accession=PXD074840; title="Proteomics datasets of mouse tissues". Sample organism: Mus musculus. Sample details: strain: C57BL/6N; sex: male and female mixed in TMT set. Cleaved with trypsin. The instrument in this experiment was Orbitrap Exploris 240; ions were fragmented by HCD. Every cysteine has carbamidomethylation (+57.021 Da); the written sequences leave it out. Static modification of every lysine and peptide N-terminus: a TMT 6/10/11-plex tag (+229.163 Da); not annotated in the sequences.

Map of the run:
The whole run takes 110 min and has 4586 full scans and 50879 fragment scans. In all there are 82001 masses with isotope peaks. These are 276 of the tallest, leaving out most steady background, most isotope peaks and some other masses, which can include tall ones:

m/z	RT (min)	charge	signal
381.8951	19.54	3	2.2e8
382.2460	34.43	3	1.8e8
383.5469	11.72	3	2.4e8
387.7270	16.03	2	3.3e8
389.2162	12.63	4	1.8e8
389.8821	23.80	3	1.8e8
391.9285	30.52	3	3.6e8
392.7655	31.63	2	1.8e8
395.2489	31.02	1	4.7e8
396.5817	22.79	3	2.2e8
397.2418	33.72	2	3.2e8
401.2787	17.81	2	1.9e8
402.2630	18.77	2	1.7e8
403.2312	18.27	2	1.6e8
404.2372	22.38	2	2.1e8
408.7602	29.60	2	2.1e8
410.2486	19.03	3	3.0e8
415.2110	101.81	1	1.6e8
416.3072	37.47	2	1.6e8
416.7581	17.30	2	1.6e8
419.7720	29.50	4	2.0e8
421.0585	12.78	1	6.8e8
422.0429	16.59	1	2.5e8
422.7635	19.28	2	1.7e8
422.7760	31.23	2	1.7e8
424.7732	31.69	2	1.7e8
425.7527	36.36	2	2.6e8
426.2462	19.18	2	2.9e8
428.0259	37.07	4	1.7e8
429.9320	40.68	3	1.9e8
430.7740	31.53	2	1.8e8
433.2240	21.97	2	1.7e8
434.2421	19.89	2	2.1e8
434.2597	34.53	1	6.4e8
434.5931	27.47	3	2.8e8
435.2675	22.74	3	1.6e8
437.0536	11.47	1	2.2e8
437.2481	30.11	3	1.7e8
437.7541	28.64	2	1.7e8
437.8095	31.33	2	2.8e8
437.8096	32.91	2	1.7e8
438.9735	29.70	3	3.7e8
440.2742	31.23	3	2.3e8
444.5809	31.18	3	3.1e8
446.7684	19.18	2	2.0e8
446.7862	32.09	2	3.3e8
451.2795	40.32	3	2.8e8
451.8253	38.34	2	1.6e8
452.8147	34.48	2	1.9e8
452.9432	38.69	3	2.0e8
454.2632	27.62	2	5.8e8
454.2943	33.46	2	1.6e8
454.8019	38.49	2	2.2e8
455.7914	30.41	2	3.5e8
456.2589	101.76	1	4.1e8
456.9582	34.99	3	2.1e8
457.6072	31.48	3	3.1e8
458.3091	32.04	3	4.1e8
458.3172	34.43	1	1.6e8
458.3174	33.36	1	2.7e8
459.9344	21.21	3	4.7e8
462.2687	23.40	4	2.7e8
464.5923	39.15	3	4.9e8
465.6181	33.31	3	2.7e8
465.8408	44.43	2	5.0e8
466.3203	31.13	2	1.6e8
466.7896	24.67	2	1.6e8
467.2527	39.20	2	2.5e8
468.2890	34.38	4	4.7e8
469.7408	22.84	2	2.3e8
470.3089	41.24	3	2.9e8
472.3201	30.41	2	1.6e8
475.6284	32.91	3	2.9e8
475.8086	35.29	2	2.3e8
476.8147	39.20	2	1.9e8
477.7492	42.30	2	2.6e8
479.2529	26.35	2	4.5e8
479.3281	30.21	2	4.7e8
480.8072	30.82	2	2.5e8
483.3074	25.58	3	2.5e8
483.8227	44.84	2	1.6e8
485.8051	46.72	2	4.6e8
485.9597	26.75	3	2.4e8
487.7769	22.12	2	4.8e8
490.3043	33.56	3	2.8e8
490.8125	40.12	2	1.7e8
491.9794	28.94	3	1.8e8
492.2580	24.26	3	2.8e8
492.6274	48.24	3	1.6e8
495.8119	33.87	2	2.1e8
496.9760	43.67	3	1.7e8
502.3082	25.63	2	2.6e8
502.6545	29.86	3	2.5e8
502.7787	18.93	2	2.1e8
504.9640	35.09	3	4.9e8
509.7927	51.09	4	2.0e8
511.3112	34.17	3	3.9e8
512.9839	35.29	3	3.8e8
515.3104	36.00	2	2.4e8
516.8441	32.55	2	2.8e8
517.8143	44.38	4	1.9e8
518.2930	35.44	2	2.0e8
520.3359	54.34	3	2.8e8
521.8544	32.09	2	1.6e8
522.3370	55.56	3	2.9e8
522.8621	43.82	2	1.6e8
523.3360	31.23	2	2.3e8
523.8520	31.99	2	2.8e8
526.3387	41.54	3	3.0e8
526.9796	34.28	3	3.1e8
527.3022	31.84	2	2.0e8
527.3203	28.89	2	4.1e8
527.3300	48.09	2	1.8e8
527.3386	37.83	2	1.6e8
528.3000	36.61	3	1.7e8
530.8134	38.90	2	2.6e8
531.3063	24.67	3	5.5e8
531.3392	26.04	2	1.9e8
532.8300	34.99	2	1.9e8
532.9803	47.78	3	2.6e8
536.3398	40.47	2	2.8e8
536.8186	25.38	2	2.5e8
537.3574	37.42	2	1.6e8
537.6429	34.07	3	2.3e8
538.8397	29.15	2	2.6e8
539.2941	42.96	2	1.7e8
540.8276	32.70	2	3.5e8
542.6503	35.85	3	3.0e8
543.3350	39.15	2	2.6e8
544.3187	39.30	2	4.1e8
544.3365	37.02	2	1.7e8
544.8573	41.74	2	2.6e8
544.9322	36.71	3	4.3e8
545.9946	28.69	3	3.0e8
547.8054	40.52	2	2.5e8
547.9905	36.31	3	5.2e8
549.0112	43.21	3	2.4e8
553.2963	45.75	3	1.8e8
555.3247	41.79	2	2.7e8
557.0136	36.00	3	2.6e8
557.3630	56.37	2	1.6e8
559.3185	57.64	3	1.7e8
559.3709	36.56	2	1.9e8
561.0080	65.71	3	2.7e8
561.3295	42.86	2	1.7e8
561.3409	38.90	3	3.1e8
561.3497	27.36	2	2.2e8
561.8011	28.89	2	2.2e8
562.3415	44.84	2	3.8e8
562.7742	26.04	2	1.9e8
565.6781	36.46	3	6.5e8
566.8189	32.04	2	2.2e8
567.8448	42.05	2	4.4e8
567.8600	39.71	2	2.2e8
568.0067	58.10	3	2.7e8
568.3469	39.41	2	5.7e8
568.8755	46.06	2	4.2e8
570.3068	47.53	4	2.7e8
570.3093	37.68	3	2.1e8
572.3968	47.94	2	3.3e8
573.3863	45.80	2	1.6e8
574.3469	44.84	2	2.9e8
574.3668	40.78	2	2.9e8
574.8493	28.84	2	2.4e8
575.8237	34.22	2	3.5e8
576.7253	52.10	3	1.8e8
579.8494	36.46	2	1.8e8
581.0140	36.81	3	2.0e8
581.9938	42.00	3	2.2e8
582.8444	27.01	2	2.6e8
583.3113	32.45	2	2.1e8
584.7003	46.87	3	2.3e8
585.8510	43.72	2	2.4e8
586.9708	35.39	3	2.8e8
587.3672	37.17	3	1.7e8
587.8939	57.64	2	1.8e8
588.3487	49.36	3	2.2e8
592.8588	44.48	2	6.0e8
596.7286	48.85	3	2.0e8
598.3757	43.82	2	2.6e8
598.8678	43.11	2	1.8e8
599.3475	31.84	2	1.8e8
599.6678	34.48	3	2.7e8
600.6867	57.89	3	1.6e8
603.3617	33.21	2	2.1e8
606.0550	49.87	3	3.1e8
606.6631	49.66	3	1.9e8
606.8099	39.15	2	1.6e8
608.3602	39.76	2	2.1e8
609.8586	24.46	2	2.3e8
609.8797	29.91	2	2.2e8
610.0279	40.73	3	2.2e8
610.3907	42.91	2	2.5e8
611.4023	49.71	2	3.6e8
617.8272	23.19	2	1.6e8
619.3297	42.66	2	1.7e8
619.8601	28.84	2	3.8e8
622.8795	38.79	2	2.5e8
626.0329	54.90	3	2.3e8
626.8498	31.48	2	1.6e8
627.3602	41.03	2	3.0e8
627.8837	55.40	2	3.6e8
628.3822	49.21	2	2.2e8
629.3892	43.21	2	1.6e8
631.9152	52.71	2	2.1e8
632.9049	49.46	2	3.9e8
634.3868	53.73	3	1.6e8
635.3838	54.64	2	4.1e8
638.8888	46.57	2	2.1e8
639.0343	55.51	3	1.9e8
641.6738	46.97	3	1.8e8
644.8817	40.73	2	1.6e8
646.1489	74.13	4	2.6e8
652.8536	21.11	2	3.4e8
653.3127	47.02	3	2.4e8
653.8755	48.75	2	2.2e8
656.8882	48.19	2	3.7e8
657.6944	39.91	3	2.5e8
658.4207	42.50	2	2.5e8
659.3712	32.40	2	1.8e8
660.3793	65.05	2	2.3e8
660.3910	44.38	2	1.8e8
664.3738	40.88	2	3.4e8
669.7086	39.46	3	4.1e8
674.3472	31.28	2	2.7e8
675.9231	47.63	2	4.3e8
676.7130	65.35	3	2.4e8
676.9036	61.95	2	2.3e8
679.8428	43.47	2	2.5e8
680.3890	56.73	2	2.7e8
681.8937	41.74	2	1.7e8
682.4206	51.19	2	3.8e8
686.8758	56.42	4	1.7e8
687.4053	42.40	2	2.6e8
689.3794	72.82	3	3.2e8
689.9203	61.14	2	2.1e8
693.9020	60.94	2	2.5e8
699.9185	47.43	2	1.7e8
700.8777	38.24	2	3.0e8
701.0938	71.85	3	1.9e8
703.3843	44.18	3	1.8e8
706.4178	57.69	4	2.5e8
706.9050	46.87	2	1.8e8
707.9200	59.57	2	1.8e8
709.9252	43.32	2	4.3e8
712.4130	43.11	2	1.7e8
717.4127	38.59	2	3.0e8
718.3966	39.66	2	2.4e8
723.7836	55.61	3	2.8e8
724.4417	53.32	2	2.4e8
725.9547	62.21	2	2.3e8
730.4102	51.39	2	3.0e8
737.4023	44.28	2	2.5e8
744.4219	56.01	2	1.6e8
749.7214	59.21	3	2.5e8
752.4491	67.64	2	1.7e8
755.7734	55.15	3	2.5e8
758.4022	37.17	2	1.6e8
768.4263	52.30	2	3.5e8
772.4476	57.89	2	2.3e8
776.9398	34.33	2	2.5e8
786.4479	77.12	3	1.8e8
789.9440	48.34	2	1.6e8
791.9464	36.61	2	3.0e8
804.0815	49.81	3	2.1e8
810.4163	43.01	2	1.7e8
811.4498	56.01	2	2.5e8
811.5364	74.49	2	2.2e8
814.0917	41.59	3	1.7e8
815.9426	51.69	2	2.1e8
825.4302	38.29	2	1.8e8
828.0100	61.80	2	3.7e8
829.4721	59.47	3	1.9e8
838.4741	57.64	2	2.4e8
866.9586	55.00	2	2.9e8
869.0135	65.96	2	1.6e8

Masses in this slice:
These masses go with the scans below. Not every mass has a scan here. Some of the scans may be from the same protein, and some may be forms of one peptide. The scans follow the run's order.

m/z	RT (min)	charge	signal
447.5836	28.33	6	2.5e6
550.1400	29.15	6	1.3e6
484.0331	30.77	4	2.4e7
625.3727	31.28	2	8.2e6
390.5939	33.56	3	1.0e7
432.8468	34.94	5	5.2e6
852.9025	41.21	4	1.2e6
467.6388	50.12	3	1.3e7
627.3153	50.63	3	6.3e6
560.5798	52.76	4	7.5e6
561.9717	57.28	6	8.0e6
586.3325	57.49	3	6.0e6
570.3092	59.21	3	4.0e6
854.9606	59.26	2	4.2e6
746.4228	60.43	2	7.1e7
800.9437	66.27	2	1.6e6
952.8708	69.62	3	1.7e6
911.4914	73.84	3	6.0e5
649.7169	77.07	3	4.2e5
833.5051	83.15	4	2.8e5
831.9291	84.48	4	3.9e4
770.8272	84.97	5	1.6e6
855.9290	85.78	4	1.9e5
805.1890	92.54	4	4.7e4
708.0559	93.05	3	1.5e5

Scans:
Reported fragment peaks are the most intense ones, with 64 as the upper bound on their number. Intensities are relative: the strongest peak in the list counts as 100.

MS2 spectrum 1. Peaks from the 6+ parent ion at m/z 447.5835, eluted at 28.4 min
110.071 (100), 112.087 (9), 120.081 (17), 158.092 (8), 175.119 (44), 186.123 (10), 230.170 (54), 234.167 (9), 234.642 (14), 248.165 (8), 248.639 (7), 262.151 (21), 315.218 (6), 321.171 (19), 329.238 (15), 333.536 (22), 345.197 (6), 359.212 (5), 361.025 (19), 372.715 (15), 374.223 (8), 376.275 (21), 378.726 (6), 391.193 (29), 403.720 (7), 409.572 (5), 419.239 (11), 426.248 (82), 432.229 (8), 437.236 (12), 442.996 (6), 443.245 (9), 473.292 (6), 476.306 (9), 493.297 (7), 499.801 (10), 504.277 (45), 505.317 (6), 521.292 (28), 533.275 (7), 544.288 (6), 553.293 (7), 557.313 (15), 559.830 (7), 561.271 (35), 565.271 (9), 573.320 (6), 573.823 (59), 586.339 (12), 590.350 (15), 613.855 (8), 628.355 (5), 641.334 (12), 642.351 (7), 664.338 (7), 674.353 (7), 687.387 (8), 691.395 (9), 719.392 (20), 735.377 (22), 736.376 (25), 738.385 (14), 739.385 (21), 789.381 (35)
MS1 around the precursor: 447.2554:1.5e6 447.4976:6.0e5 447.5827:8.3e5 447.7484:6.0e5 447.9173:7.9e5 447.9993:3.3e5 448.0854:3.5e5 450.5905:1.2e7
Peak assignments:
y1+ 175.119
y3++ 315.218
b1+ 359.212
b2++ 248.639
b3+ 553.293
b6++ 403.720
y1-NH3+ 158.092
y9-NH3++ 641.334
immonium H 110.071
immonium R-NH3 112.087
intact tag 230.170
Likeliest peptide: EHGPVGLVHVGAHTNTTDKPR - highly likely
From: Guanidino acid hydrolase, mitochondrial (Agmat, A2AS89)

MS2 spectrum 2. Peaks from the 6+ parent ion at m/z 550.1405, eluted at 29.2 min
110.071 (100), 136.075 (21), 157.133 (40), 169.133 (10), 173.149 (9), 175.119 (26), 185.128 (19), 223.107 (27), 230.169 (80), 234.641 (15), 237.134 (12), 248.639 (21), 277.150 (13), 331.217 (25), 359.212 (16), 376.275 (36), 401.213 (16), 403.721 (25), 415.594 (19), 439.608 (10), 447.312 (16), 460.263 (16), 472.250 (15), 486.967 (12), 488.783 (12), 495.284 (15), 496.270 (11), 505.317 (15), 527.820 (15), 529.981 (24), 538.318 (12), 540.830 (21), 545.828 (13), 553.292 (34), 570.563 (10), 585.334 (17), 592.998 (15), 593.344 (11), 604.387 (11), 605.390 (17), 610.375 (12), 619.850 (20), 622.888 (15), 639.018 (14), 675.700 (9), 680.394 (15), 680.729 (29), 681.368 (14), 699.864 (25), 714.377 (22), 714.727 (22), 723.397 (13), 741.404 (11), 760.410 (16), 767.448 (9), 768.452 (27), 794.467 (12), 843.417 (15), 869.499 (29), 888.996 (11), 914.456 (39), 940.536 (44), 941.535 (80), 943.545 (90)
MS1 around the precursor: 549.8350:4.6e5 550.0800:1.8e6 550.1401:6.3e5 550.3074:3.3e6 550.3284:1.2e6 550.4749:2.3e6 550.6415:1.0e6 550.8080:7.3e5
Relative to scan 1, this peptide measures about 615.34 Da heavier. Shared peaks include that scan's b1+, b2++, b3+ and b6++. Shifted by that mass, divided by the ion's charge: scan 1's y3++ to 622.888 (y6++ here).
Peak assignments:
y1+ 376.275
y2+ 505.317
y6++ 622.888
y6+++ 415.594
y11++ 888.996
y11+++ 592.998
y14+++ 681.368
b1+ 359.212
b2+ 496.270
b2++ 248.639
b3+ 553.292
b3++ 277.150
b6++ 403.721
b7++ 460.263
y5-H2O+ 869.499
a1+ 331.217
immonium H 110.071
intact tag 230.169
Likeliest peptide: EHGPVGLVHVGAHTNTTDKPREEK - highly likely
From: Guanidino acid hydrolase, mitochondrial (Agmat, A2AS89)

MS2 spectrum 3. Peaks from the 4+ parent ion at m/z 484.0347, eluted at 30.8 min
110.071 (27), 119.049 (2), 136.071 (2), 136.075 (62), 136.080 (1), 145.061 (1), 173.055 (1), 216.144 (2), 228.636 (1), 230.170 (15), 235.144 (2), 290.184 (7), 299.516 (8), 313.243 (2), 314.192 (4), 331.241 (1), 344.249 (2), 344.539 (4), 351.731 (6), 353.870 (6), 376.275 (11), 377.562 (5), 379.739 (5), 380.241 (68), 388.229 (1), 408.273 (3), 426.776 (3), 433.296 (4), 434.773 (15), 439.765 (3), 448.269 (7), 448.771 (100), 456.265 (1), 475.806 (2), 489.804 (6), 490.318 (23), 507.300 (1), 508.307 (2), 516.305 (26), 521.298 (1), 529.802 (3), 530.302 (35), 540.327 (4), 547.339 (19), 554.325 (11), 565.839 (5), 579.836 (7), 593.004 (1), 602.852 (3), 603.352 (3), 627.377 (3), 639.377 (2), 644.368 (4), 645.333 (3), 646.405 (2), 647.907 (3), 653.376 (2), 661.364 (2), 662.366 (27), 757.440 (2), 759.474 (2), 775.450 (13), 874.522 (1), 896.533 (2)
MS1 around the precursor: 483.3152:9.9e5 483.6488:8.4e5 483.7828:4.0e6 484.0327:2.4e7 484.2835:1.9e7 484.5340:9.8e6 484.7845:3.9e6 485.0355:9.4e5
Peak assignments: -
Likeliest peptide: no confident match

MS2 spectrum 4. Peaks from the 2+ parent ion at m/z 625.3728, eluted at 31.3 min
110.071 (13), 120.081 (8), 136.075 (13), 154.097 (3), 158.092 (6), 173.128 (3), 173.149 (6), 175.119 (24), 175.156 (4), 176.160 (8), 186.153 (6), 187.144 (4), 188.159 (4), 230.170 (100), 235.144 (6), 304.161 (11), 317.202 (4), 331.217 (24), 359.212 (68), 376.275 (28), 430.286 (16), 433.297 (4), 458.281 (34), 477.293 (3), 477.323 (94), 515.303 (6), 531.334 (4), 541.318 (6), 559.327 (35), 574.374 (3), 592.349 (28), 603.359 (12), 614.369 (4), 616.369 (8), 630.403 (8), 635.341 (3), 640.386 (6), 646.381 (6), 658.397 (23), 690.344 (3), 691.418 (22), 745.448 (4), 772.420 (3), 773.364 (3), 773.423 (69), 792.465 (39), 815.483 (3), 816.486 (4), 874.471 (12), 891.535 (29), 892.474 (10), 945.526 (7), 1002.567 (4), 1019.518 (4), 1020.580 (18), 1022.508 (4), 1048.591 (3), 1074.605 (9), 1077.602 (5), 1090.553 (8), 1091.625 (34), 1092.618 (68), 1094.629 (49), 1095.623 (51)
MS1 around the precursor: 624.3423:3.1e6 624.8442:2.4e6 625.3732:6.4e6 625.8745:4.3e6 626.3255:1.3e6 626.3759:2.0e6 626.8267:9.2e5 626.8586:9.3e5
Peak assignments:
y1+ 376.275
y2+ 477.323
y3+ 592.349
y4+ 691.418
y5+ 792.465
y6+ 891.535
b1+ 359.212
b2+ 458.281
b3+ 559.327
b4+ 658.397
b5+ 773.423
b6+ 874.471
b3-H2O+ 541.318
b4-H2O+ 640.386
a1+ 331.217
a2+ 430.286
a3+ 531.334
a4+ 630.403
precursor-H2O++ 616.369
intact tag 230.170
Likeliest peptide: EVTVDTK - almost certain
From: Cytochrome P450 2J5 (Cyp2j5, O54749)

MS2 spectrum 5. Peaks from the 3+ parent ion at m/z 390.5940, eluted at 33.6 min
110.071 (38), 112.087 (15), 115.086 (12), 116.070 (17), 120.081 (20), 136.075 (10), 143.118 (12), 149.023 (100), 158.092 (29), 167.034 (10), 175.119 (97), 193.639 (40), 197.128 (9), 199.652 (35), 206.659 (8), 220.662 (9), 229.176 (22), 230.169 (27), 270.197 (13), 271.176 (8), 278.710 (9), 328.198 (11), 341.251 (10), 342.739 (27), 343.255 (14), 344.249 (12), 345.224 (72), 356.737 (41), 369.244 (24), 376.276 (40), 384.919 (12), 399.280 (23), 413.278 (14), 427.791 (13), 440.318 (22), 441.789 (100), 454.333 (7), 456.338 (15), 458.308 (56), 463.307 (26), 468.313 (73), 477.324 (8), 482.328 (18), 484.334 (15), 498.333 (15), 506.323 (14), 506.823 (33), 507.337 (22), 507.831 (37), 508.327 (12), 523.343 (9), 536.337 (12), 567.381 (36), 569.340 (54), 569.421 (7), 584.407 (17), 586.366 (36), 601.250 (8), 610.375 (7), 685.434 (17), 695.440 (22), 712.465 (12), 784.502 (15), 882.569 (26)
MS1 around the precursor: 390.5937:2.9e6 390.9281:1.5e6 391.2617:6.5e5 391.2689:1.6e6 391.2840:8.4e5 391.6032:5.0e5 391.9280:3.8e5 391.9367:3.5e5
Peak assignments:
y1+ 175.119
y3+ 345.224
y4+ 458.308
y5+ 586.366
y6+ 685.434
y7+ 784.502
b1++ 193.639
b3+ 584.407
b4+ 712.465
b4++ 356.737
b5++ 413.278
b6+ 882.569
b6++ 441.789
b7++ 498.333
y1-NH3+ 158.092
y2-NH3+ 271.176
y3-NH3+ 328.198
y5-NH3+ 569.340
b2-NH3+ 468.313
b3-NH3+ 567.381
b4-NH3+ 695.440
precursor-NH3+++ 384.919
immonium R-NH3 112.087
intact tag 230.169
Likeliest peptide: RVVQIGIR - almost certain
From: Guanidino acid hydrolase, mitochondrial (Agmat, A2AS89)

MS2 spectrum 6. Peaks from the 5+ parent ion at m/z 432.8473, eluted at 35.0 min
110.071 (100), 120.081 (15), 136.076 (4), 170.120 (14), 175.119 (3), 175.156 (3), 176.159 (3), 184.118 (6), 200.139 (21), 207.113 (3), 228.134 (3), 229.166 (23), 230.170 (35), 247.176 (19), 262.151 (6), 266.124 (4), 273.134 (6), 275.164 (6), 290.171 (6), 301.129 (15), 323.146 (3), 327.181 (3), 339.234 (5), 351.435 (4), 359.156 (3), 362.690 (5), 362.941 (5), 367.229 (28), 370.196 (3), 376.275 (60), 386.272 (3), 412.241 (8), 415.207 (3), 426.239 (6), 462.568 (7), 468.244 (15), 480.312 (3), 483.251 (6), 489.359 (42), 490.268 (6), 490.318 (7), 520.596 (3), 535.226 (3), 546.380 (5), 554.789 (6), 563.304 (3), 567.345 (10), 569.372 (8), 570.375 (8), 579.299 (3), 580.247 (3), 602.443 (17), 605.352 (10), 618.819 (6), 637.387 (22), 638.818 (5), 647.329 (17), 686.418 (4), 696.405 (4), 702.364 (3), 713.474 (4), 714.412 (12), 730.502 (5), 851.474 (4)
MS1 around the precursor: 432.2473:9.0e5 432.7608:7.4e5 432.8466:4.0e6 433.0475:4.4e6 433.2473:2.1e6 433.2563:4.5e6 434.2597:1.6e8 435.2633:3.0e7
Peak assignments:
y1+ 376.275
y2+ 489.359
y3+ 602.443
y4+ 730.502
b1+ 367.229
b1++ 184.118
b2+ 480.312
b3+ 567.345
b4+ 714.412
b5+ 851.474
b5++ 426.239
b6++ 490.268
b6+++ 327.181
b7++ 554.789
b7+++ 370.196
b8++ 618.819
b9++ 647.329
y4-NH3+ 713.474
b4-H2O+ 696.405
b9-NH3++ 638.818
a1+ 339.234
a4+ 686.418
internal-HQ 266.124
internal-QGH 323.146
immonium H 110.071
immonium F 120.081
intact tag 230.170
Likeliest peptide: HISFHQEQGHQLLK - almost certain
From: Thiopurine S-methyltransferase (Tpmt, O55060)

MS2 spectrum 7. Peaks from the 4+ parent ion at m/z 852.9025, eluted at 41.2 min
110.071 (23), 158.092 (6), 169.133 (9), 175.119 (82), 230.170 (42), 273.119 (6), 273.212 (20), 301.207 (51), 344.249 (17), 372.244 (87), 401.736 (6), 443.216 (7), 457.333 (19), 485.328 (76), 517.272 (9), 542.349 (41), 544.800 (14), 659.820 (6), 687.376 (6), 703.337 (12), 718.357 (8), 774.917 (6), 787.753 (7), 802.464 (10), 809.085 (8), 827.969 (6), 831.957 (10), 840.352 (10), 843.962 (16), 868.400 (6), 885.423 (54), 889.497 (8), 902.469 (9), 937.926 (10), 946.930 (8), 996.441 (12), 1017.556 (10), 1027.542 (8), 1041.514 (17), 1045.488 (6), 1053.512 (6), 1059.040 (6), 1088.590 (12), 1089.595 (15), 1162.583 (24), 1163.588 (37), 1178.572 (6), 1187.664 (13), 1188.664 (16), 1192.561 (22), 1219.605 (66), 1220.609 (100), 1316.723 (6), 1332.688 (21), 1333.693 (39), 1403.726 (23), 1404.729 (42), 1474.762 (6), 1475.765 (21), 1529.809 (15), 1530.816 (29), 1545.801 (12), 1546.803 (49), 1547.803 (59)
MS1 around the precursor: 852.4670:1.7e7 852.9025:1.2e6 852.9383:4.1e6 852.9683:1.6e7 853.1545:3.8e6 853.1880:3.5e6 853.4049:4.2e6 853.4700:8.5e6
Peak assignments:
y1+ 175.119
y7+ 840.352
y9+ 996.441
y11+ 1192.561
b1+ 301.207
b6+ 718.357
b9+ 1053.512
b11++ 659.820
b12++ 703.337
b17++ 946.930
y1-NH3+ 158.092
b17-H2O++ 937.926
a1+ 273.212
immonium H 110.071
intact tag 230.170
Likeliest peptide: ASGASDTPHHQSPSSESPVQPVGVGVCSMMR - highly likely
From: Guanidino acid hydrolase, mitochondrial (Agmat, A2AS89)

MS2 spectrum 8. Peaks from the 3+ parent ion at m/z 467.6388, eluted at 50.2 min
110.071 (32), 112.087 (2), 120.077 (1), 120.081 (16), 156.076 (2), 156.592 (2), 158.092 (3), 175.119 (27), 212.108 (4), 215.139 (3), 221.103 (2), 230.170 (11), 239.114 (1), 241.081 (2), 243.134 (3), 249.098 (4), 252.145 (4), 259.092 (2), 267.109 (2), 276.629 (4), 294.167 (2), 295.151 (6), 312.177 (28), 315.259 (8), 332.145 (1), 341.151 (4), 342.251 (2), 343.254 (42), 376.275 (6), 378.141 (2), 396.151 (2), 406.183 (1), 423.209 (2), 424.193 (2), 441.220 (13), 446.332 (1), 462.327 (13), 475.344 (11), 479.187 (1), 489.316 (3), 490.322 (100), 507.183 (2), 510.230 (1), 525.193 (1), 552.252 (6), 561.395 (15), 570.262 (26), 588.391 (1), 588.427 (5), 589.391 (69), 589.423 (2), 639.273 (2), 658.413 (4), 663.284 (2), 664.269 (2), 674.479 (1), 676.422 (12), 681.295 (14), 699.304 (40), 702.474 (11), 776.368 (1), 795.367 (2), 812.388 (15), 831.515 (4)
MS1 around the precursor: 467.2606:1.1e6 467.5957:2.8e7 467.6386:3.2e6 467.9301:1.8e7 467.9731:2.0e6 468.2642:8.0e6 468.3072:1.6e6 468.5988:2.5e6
Peak assignments:
y1+ 376.275
y2+ 475.344
y3+ 588.427
b1+ 343.254
b2+ 490.322
b3+ 589.391
b4+ 676.422
b4-H2O+ 658.413
a1+ 315.259
a2+ 462.327
a3+ 561.395
immonium H 110.071
immonium F 120.081
intact tag 230.170
Likeliest peptide: LFVSHIVK - almost certain
From: Cytochrome P450 2J5 (Cyp2j5, O54749)
Probable second peptide in the scan: LFVLEEEHR (3+), giving y1+ 175.119, y2+ 312.177, y3+ 441.220, y4+ 570.262, y5+ 699.304, b4+ 702.474, y6+ 812.388, b5+ 831.515

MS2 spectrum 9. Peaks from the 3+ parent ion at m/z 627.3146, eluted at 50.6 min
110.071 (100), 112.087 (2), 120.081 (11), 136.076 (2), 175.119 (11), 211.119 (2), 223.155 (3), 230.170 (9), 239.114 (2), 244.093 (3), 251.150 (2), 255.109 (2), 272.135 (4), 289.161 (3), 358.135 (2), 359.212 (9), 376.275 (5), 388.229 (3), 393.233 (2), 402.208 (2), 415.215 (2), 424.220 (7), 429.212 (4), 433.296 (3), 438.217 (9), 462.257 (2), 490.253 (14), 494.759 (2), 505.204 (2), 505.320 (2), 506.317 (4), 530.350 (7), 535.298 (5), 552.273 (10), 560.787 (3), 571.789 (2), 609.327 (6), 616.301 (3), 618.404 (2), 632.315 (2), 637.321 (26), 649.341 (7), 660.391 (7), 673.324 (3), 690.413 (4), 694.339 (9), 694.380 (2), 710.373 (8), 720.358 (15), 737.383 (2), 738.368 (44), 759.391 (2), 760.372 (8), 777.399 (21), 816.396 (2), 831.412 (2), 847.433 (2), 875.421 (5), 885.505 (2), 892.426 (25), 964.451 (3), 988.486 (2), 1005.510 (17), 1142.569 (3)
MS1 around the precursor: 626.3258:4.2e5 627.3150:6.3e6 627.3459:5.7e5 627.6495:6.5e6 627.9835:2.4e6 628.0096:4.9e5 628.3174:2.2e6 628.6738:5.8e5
Peak assignments:
y1+ 175.119
y2+ 289.161
y3+ 388.229
y4+ 535.298
y5+ 649.341
y6+ 777.399
y7+ 892.426
y8+ 1005.510
y9+ 1142.569
y9++ 571.789
b1+ 359.212
b2+ 490.253
b3+ 637.321
b4+ 738.368
b5+ 875.421
b5++ 438.217
b6++ 494.759
b7++ 552.273
b8++ 616.301
b9++ 673.324
y2-NH3+ 272.135
y5-NH3+ 632.315
y6-NH3+ 760.372
y8-NH3+ 988.486
b4-H2O+ 720.358
b5-H2O++ 429.212
a2+ 462.257
a3+ 609.327
a4+ 710.373
a5+ 847.433
internal-TH-CO 211.119
internal-HL-CO 223.155
internal-TH 239.114
internal-DQ 244.093
internal-HL 251.150
internal-DQN 358.135
internal-DQNF 505.204
immonium H 110.071
immonium R-NH3 112.087
immonium F 120.081
intact tag 230.170
Likeliest peptide: EMFTHLDQNFVNR - almost certain
From: Cytochrome P450 2J5 (Cyp2j5, O54749)

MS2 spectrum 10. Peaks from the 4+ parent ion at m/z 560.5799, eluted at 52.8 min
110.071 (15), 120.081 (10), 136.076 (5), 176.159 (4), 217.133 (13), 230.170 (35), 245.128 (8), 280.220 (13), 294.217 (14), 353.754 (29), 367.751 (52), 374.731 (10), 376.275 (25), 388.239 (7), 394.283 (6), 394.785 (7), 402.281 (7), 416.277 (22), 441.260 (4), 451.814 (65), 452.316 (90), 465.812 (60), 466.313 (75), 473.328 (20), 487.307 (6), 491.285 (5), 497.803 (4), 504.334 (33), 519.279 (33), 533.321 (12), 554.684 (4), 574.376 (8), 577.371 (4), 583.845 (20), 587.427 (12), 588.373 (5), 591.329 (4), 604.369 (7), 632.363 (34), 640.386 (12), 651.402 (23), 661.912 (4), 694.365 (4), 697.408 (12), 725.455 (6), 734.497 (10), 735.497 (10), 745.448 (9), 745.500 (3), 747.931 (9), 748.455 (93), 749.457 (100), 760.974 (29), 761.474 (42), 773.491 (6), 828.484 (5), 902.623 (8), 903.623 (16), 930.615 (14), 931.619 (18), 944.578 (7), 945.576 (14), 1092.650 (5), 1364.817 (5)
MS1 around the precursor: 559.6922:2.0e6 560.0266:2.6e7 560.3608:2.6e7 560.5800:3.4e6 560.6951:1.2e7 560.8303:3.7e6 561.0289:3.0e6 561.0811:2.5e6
Peak assignments:
y1+ 376.275
y2+ 473.328
y5++ 441.260
y6++ 497.803
y7++ 533.321
y8++ 583.845
y9++ 640.386
y10++ 697.408
y11++ 747.931
b2+ 388.239
b3+ 519.279
b4+ 632.363
b5+ 745.448
b6-H2O+ 828.484
a3+ 491.285
a4+ 604.369
immonium H 110.071
intact tag 230.170
Likeliest peptide: GTMILTNLTALHRDPK - almost certain
From: Cytochrome P450 2J5 (Cyp2j5, O54749)
Probable second peptide in the scan: KFPVPFQK (3+), giving y2+ 504.334, y3+ 651.402, b2+ 734.497, y4+ 748.455, b4+ 930.615, y6+ 944.578

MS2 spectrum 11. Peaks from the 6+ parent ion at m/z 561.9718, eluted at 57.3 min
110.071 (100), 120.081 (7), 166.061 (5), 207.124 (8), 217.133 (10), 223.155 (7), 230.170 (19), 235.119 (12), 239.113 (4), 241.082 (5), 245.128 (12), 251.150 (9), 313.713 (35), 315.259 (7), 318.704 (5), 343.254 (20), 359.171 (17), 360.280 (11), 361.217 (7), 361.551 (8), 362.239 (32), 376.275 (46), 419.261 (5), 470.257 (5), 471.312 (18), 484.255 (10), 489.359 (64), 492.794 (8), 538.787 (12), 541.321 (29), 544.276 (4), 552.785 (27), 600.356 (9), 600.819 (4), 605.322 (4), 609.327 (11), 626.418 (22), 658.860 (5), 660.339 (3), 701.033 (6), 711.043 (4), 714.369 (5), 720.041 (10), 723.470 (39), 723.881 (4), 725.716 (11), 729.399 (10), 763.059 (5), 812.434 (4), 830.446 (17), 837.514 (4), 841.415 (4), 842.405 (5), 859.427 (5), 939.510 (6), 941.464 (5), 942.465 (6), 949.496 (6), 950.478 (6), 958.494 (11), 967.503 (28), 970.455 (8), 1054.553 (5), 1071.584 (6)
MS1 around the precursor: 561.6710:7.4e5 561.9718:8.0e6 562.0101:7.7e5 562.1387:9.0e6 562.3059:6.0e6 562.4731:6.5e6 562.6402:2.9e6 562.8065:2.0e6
Peak assignments:
y1+ 376.275
y2+ 489.359
y3+ 626.418
y3++ 313.713
y4+ 723.470
y4++ 362.239
y5+ 837.514
y5++ 419.261
y6++ 492.794
y7++ 541.321
y7+++ 361.217
b1+ 343.254
b2+ 471.312
b3+ 600.356
b4+ 729.399
b5+ 830.446
b6+ 967.503
b6++ 484.255
b7++ 552.785
b8++ 609.327
b9++ 658.860
b16+++ 701.033
b17+++ 720.041
b5-H2O+ 812.434
b6-H2O+ 949.496
b6-NH3+ 950.478
b7-NH3++ 544.276
b8-NH3++ 600.819
a1+ 315.259
a6+ 939.510
internal-PH-CO 207.124
internal-PF-CO 217.133
internal-HL-CO 223.155
internal-PH 235.119
internal-TH 239.113
internal-PF 245.128
internal-HL 251.150
internal-PFN 359.171
immonium H 110.071
immonium F 120.081
intact tag 230.170
y7+++ 13C 361.551
Likeliest peptide: IQEETHHLVEAIREEGGQPFNPHLK - almost certain
From: Cytochrome P450 2J5 (Cyp2j5, O54749)

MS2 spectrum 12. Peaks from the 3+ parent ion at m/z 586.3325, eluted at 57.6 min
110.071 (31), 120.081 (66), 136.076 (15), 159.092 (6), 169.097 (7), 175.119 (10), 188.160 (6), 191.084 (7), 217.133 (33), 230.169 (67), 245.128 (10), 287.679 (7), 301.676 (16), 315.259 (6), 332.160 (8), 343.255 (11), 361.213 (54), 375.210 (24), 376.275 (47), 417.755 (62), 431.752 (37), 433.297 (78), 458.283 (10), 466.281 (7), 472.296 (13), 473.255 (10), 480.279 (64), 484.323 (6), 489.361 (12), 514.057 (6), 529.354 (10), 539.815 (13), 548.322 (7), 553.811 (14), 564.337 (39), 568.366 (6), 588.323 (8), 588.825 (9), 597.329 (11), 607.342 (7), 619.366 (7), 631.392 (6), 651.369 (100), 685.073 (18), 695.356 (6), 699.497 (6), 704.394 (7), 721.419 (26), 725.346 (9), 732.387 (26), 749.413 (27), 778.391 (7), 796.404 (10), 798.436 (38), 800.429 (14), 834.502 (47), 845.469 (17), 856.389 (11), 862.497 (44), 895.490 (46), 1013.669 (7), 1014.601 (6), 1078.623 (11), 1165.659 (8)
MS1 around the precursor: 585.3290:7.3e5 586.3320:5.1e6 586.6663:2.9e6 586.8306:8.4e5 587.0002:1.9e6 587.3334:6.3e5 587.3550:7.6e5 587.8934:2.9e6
Peak assignments:
y1+ 376.275
y2+ 433.297
y3+ 564.337
y4+ 651.369
y5+ 798.436
y6+ 895.490
b3++ 301.676
b4+ 749.413
b4++ 375.210
b5+ 862.497
b5++ 431.752
b6++ 480.279
b7++ 553.811
b8++ 597.329
b4-NH3+ 732.387
b5-NH3+ 845.469
b8-H2O++ 588.323
a4+ 721.419
a5+ 834.502
internal-PF-CO 217.133
internal-PF 245.128
internal-PFS 332.160
immonium F 120.081
intact tag 230.169
b8-H2O++ 13C 588.825
Likeliest peptide: RESFLPFSMGK - almost certain
From: Cytochrome P450 2J5 (Cyp2j5, O54749) (or a close relative)

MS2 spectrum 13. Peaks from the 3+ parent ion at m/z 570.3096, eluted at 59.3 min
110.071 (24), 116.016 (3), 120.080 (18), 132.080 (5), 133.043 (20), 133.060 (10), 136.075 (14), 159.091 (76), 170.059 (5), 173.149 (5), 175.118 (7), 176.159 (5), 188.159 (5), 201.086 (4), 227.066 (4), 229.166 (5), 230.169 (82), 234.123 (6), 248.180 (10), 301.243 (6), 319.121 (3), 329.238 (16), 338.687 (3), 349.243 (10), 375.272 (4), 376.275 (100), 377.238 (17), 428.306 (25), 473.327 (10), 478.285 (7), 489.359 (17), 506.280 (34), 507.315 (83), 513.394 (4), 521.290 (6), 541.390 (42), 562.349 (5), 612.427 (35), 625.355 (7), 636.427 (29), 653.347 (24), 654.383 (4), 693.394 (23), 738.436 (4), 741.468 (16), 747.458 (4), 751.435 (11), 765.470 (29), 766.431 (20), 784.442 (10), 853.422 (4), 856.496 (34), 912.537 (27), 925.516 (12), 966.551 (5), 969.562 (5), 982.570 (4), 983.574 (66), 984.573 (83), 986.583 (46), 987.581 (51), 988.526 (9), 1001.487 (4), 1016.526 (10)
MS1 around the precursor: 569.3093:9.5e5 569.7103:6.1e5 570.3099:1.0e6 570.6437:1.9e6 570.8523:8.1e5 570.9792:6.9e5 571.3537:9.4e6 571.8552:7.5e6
Peak assignments:
y1+ 376.275
y2+ 507.315
y3+ 693.394
y4+ 853.422
b1+ 329.238
b2+ 428.306
b3+ 541.390
b4+ 612.427
b5+ 741.468
b6+ 856.496
b7+ 1016.526
y3-NH3++ 338.687
a1+ 301.243
a3+ 513.394
a7+ 988.526
immonium C(cam) 133.043
immonium W 159.091
intact tag 230.169
Likeliest peptide: VVLAEDCWMK - almost certain
From: Guanidino acid hydrolase, mitochondrial (Agmat, A2AS89)

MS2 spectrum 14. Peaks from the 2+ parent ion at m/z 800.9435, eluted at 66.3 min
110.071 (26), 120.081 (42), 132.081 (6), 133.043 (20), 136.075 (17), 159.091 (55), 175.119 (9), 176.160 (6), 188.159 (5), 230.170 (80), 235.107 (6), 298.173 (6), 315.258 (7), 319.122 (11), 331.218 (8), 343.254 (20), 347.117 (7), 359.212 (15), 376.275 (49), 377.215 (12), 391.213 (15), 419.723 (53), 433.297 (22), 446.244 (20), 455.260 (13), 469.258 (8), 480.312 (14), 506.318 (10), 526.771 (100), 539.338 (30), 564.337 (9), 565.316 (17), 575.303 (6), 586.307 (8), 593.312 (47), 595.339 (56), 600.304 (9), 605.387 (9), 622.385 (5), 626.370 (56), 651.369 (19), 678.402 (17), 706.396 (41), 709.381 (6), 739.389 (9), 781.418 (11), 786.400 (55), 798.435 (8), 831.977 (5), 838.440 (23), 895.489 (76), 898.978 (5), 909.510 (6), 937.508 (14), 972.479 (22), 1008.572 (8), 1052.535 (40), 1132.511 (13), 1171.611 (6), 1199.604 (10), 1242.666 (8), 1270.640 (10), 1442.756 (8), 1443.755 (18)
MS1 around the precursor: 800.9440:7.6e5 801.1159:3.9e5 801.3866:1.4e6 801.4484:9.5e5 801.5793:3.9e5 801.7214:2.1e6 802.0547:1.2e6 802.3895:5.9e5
Against scan 12, the neutral mass is about 156.10 Da lighter. The peaks in common include scan 12's y1+, y2+, y3+, y4+, y5+ and y6+. Moved by the same mass: that scan's b4+ to 593.312 (b3+ here), b5+ to 706.396 (b4+ here).
Peak assignments:
y1+ 376.275
y2+ 433.297
y3+ 564.337
y4+ 651.369
y5+ 798.435
y6+ 895.489
y7+ 1008.572
y9+ 1242.666
b1+ 359.212
b2+ 446.244
b3+ 593.312
b4+ 706.396
y5-NH3++ 391.213
b3-H2O+ 575.303
a1+ 331.218
a3+ 565.316
a4+ 678.402
immonium F 120.081
intact tag 230.170
Likeliest peptide: ESFLPFSMGK - almost certain
From: Cytochrome P450 2J5 (Cyp2j5, O54749) (or a close relative)
Probable second peptide in the scan: LHDWGVDFACWCSYK (3+), giving b2+ 480.312, y2+ 539.338, b3+ 595.339, y3+ 626.370, b4+ 781.418, y4+ 786.400, b5+ 838.440, b6+ 937.508, y5+ 972.479, b7+ 1052.535, y6+ 1132.511, b8+ 1199.604, b9+ 1270.640

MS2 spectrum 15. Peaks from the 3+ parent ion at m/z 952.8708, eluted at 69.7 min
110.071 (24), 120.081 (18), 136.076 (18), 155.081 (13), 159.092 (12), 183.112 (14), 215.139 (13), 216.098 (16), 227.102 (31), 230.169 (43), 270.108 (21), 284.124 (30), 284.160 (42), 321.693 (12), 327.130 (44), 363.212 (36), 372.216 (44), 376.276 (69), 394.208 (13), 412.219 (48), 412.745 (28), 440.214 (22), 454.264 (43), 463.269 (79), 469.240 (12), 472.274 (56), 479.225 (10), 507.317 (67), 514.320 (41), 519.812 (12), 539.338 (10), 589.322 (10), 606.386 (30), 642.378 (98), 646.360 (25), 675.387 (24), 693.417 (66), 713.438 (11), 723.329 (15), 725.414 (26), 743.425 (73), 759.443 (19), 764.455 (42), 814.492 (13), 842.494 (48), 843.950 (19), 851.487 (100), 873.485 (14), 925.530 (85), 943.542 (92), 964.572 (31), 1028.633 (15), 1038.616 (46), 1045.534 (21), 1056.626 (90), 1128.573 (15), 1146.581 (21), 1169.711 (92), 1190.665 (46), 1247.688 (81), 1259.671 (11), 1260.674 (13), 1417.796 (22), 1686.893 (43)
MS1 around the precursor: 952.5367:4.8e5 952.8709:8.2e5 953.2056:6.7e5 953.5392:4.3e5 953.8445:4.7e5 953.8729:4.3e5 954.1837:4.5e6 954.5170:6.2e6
Peak assignments: -
Likeliest peptide: no reliable match

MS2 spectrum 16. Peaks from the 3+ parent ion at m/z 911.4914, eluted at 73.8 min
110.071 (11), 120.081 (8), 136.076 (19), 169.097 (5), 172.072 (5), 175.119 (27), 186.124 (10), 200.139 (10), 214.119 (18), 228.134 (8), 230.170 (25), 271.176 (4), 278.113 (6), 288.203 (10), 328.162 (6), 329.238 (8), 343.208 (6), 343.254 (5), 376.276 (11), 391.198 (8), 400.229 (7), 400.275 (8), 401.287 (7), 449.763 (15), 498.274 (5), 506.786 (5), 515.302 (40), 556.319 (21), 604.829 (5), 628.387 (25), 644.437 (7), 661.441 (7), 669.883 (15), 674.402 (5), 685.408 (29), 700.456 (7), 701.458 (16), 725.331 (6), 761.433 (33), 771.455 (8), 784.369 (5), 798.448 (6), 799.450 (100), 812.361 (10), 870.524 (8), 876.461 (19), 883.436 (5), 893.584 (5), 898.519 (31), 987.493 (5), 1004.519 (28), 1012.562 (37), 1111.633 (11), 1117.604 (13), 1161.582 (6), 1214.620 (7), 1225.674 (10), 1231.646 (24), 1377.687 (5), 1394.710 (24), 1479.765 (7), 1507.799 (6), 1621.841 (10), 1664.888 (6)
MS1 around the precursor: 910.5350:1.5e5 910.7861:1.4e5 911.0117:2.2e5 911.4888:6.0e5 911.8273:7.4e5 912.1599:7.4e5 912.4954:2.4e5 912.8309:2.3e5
Peak assignments:
y1+ 175.119
y2+ 288.203
y3+ 401.287
y5+ 674.402
y6+ 761.433
y7+ 876.461
y8+ 1004.519
y9+ 1117.604
y10+ 1231.646
y11+ 1394.710
y12+ 1507.799
y13+ 1621.841
b1+ 329.238
b2+ 400.275
b3+ 515.302
b4+ 628.387
b5+ 685.408
b6+ 799.450
b7+ 898.519
b8+ 1012.562
b9+ 1111.633
b10+ 1225.674
y2-NH3+ 271.176
y8-NH3+ 987.493
y10-NH3+ 1214.620
y11-NH3+ 1377.687
a6+ 771.455
a7+ 870.524
internal-GN 172.072
internal-NV-CO 186.124
internal-NL-CO 200.139
internal-NV 214.119
internal-NL 228.134
internal-YN 278.113
internal-NVN 328.162
internal-NLY 391.198
immonium Y 136.076
intact tag 230.170
Likeliest peptide: VADLGNVNVNLYNLQDSCLLIR - almost certain
From: Guanidino acid hydrolase, mitochondrial (Agmat, A2AS89)

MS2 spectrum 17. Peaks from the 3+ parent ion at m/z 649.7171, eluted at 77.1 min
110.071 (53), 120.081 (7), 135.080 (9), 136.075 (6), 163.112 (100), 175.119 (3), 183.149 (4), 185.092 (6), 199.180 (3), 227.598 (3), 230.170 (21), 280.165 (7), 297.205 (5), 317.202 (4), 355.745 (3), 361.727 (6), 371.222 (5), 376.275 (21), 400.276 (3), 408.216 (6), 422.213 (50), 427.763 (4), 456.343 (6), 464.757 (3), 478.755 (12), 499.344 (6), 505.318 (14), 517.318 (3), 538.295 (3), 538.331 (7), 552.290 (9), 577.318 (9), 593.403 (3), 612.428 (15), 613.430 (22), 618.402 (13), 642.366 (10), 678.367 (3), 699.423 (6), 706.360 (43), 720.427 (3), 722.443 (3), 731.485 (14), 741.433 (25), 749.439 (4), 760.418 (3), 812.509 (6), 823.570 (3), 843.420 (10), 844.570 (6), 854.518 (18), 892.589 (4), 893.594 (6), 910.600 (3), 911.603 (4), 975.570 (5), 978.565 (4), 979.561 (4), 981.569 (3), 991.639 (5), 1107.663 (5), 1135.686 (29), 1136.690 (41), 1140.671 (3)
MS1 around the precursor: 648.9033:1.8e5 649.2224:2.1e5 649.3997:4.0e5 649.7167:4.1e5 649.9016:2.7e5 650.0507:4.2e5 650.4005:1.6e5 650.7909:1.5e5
Peak assignments:
y1+ 376.275
y2+ 505.318
y3+ 618.402
y4+ 731.485
y5+ 844.570
y6+ 991.639
b3+ 577.318
b4+ 706.360
b5+ 843.420
b5++ 422.213
b6++ 478.755
b7++ 552.290
a4+ 678.367
immonium H 110.071
immonium F 120.081
intact tag 230.170
Likeliest peptide: EFAEHIFLLIEK - almost certain
From: N-acylneuraminate cytidylyltransferase (Cmas, Q99KK2)

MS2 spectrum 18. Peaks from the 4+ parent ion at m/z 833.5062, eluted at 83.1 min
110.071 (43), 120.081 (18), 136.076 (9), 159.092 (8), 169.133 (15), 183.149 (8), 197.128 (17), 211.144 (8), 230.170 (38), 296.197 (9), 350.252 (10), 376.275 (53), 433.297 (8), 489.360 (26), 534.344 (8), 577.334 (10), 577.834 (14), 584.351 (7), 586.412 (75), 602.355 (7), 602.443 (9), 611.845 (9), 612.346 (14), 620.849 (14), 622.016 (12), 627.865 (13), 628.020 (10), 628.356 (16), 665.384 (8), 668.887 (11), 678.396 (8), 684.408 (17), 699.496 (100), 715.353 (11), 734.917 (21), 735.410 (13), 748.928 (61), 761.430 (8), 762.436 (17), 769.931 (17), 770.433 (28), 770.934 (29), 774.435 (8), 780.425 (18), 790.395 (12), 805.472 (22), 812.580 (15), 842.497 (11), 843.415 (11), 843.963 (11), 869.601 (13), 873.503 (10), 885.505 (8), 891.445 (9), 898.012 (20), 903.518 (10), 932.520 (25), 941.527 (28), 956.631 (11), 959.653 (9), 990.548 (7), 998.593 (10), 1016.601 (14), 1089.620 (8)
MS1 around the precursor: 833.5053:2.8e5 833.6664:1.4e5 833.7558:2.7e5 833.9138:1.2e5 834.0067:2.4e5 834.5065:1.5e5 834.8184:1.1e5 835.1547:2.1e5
Peak assignments:
y1+ 376.275
y2+ 489.360
y3+ 602.443
y4+ 699.496
y4++ 350.252
y5+ 812.580
y6+ 869.601
y7+ 956.631
b6++ 584.351
b7++ 627.865
b8++ 684.408
b9++ 748.928
b10++ 805.472
b12++ 898.012
b13++ 941.527
b13-H2O++ 932.520
internal-PV-CO 169.133
internal-LP-CO 183.149
internal-PV 197.128
internal-LP 211.144
internal-PVV 296.197
immonium F 120.081
immonium Y 136.076
intact tag 230.170
Likeliest peptide: KYGNVFSLELGQSPVVVVSGLPLIK - almost certain
From: Cytochrome P450 2J5 (Cyp2j5, O54749)

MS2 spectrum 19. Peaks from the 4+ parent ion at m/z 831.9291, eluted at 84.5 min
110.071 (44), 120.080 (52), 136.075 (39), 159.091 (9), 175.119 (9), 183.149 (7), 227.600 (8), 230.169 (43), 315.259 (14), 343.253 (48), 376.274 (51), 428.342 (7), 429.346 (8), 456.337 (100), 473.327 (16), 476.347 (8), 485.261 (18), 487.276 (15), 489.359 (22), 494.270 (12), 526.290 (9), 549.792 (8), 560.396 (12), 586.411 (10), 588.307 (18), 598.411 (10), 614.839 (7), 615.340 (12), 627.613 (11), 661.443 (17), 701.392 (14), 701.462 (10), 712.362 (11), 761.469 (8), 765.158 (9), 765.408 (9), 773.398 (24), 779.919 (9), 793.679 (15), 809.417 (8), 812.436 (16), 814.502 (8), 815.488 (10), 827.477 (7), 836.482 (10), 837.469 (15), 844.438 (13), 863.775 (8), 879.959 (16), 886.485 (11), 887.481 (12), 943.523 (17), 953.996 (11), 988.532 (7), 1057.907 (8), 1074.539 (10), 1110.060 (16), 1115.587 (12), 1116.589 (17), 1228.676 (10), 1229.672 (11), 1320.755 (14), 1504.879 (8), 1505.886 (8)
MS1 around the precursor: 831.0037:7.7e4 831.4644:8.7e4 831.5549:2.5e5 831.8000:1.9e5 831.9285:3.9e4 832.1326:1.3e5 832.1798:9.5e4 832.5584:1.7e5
Peak assignments:
y1+ 175.119
y6+ 588.307
y7+ 701.392
y9+ 943.523
b2+ 487.276
b5+ 812.436
b9++ 779.919
b10++ 844.438
b11++ 879.959
b14++ 1074.539
b15++ 1110.060
immonium F 120.080
immonium Y 136.075
intact tag 230.169
Likeliest peptide: EQPLDEEMKEAFQNAYLELGGLGER - highly likely
From: Sodium/potassium-transporting ATPase subunit alpha-3 (Atp1a3, Q6PIC6)

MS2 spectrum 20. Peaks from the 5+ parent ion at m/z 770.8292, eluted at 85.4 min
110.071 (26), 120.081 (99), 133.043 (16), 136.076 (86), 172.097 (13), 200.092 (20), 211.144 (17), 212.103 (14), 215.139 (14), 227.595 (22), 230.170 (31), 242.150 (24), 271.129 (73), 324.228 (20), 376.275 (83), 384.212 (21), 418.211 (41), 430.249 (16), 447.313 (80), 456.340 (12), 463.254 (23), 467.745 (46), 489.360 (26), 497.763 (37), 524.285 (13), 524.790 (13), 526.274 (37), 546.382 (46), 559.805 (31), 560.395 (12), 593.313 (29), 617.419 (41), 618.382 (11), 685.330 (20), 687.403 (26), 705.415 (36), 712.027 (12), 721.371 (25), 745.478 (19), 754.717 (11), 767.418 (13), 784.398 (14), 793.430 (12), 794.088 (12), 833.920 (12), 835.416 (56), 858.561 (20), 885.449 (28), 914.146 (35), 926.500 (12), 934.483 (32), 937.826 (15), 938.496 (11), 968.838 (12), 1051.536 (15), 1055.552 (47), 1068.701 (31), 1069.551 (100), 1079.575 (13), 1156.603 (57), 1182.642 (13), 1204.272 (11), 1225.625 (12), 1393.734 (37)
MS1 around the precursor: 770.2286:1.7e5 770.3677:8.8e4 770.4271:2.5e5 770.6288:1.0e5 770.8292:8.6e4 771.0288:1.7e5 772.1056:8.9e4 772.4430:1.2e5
Peak assignments:
y1+ 376.275
y2+ 447.313
y3+ 546.382
y4+ 617.419
y5+ 745.478
y6+ 858.561
y8+ 1068.701
b2+ 430.249
b3+ 593.313
b4+ 721.371
b5+ 835.416
b6+ 934.483
internal-AVA 242.150
internal-IPL 324.228
immonium C(cam) 133.043
immonium Y 136.076
intact tag 230.170
Likeliest peptide: EAYQNVLAAGCIPLTLGGDQTITYPILQAVAK with an M+3 precursor - highly likely
From: Guanidino acid hydrolase, mitochondrial (Agmat, A2AS89)

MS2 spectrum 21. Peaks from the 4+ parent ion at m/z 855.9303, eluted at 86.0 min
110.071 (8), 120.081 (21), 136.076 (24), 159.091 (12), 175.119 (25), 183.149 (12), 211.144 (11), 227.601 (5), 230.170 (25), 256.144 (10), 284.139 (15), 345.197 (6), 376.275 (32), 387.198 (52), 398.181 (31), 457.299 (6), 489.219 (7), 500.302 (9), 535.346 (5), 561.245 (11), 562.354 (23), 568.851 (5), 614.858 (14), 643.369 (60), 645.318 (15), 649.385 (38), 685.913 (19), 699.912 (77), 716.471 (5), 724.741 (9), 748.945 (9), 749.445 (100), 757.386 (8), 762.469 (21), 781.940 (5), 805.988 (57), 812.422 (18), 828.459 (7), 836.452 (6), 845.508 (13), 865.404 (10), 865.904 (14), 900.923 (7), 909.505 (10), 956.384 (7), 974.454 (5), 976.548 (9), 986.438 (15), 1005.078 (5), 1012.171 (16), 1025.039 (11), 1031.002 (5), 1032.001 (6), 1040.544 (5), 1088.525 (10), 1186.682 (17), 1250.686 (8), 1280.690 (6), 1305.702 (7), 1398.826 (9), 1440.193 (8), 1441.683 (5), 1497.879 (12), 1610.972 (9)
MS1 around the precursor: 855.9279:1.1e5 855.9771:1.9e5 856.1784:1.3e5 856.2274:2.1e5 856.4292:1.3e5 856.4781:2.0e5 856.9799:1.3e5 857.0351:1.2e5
Peak assignments:
y1+ 175.119
y3+ 387.198
y18+++ 812.422
b1+ 345.197
b3+ 645.318
b6+ 986.438
b12++ 865.404
b13++ 900.923
b14++ 974.454
b15++ 1031.002
b21+++ 1012.171
y15-H2O++ 1025.039
internal-WNP 398.181
immonium F 120.081
immonium W 159.091
intact tag 230.170
b12++ 13C 865.904
Likeliest peptide: DWNPDEPRDFIDAFLIEMQKDPDR - highly likely
From: Cytochrome P450 2J5 (Cyp2j5, O54749)
Probable second peptide in the scan: KEPVGVCGIVIPWNYPLMM(ox)LSWK (4+), giving y1+ 376.275, y2+ 562.354, y3+ 649.385, b2+ 716.471, y4+ 762.469, y5+ 909.505, y6+ 1040.544, y8+ 1250.686, b9+ 1398.826, b10+ 1497.879, b11+ 1610.972

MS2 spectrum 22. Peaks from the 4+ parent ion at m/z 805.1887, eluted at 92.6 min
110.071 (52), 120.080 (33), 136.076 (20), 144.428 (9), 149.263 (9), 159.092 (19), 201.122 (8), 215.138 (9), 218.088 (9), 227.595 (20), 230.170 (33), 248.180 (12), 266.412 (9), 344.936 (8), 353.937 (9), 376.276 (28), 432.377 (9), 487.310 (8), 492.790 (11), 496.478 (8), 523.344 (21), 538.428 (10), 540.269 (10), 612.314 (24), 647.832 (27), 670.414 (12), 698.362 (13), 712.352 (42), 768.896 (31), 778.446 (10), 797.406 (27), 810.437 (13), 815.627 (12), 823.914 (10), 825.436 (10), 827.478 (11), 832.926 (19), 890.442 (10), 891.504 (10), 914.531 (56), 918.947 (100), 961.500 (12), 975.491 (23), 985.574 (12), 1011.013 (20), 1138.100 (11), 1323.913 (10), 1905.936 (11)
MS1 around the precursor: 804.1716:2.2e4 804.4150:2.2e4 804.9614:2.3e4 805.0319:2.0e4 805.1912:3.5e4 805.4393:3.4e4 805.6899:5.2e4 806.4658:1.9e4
Peak assignments:
y1+ 376.276
y2+ 523.344
y3+ 670.414
y5+ 914.531
y6+ 985.574
b9++ 612.314
b10++ 647.832
b11++ 712.352
b12++ 768.896
b13++ 797.406
b14++ 832.926
b15++ 890.442
b16++ 918.947
b17++ 975.491
b18++ 1011.013
b14-H2O++ 823.914
immonium H 110.071
immonium F 120.080
intact tag 230.170
Likeliest peptide: ESQELAQHAAEIGADGIAVIAPFFFK - almost certain
From: N-acetylneuraminate lyase (Npl, Q9DCJ9)

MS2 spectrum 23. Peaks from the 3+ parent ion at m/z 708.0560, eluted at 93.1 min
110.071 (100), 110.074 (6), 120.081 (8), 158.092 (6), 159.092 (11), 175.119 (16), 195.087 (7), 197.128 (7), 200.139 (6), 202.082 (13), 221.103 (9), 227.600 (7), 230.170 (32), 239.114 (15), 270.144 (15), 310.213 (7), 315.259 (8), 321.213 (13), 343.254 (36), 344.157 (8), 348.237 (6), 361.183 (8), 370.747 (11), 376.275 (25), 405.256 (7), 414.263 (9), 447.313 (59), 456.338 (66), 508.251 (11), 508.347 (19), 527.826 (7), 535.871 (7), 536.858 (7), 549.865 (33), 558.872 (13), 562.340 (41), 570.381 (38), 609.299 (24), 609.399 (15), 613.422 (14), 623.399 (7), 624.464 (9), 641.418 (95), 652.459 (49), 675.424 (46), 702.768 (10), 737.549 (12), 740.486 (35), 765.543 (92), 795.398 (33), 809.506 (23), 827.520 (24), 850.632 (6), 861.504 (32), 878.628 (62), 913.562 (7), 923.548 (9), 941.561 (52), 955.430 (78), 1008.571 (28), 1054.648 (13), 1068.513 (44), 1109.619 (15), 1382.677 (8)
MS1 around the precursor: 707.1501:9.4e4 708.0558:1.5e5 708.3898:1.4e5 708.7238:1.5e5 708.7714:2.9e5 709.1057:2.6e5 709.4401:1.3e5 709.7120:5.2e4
Peak assignments:
y1+ 175.119
y3+ 361.183
y4+ 508.251
y5+ 609.299
y7+ 795.398
y8+ 955.430
y9+ 1068.513
y12+ 1382.677
b1+ 343.254
b2+ 456.338
b3+ 570.381
b4+ 641.418
b5+ 740.486
b6+ 827.520
b7+ 941.561
b8+ 1054.648
y1-NH3+ 158.092
y3-NH3+ 344.157
b6-H2O+ 809.506
b7-H2O+ 923.548
a1+ 315.259
a4+ 613.422
a7+ 913.562
internal-SN 202.082
immonium F 120.081
intact tag 230.170
Likeliest peptide: LINAVSNIICSVTFGER - almost certain
From: Cytochrome P450 2J5 (Cyp2j5, O54749)
Probable second peptide in the scan: LLPVLIHTFWIDAK (3+), giving y1+ 376.275, y2+ 447.313, y3+ 562.340, b4+ 652.459, y4+ 675.424, b5+ 765.543, y5+ 861.504, b6+ 878.628, y6+ 1008.571, y7+ 1109.619

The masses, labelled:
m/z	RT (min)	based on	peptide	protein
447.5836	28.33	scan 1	EHGPVGLVHVGAHTNTTDKPR	Agmat
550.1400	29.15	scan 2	EHGPVGLVHVGAHTNTTDKPREEK	Agmat
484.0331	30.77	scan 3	unknown	-
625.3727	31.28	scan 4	EVTVDTK	Cyp2j5
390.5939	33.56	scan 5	RVVQIGIR	Agmat
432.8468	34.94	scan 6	HISFHQEQGHQLLK	Tpmt
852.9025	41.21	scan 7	ASGASDTPHHQSPSSESPVQPVGVGVCSMMR	Agmat
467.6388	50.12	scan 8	LFVSHIVK	Cyp2j5
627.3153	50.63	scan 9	EMFTHLDQNFVNR	Cyp2j5
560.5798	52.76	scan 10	GTMILTNLTALHRDPK	Cyp2j5
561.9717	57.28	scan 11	IQEETHHLVEAIREEGGQPFNPHLK	Cyp2j5
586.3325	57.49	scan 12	RESFLPFSMGK	Cyp2j5 (or a close relative)
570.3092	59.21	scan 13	VVLAEDCWMK	Agmat
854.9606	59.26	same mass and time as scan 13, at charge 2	VVLAEDCWMK	Agmat
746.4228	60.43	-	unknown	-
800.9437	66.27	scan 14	ESFLPFSMGK	Cyp2j5 (or a close relative)
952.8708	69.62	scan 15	unknown	-
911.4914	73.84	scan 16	VADLGNVNVNLYNLQDSCLLIR	Agmat
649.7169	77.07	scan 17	EFAEHIFLLIEK	Cmas
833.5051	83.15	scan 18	KYGNVFSLELGQSPVVVVSGLPLIK	Cyp2j5
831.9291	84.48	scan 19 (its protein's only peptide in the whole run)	EQPLDEEMKEAFQNAYLELGGLGER	Atp1a3 (rests on one peptide)
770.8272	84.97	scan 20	EAYQNVLAAGCIPLTLGGDQTITYPILQAVAK with an M+3 precursor	Agmat
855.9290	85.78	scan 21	DWNPDEPRDFIDAFLIEMQKDPDR	Cyp2j5
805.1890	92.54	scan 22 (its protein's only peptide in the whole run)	ESQELAQHAAEIGADGIAVIAPFFFK	Npl (rests on one peptide)
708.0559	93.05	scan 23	LINAVSNIICSVTFGER	Cyp2j5

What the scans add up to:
- Scans 1, 2, 5, 7, 13, 16 and 20: 7 peptides of Guanidino acid hydrolase, mitochondrial (Agmat, A2AS89). These scans cover residues 37-67, 127-204, 224-231 and 250-259 of its 358 residues.
- Scans 4, 8, 9, 10, 11, 12, 14, 18, 21 and 23: 10 peptides of Cytochrome P450 2J5 (Cyp2j5, O54749). These scans cover residues 74-111, 159-200, 256-263, 268-291, 382-388, 397-412 and 434-444 of its 501 residues. 2 of the peptides could also come from a close relative.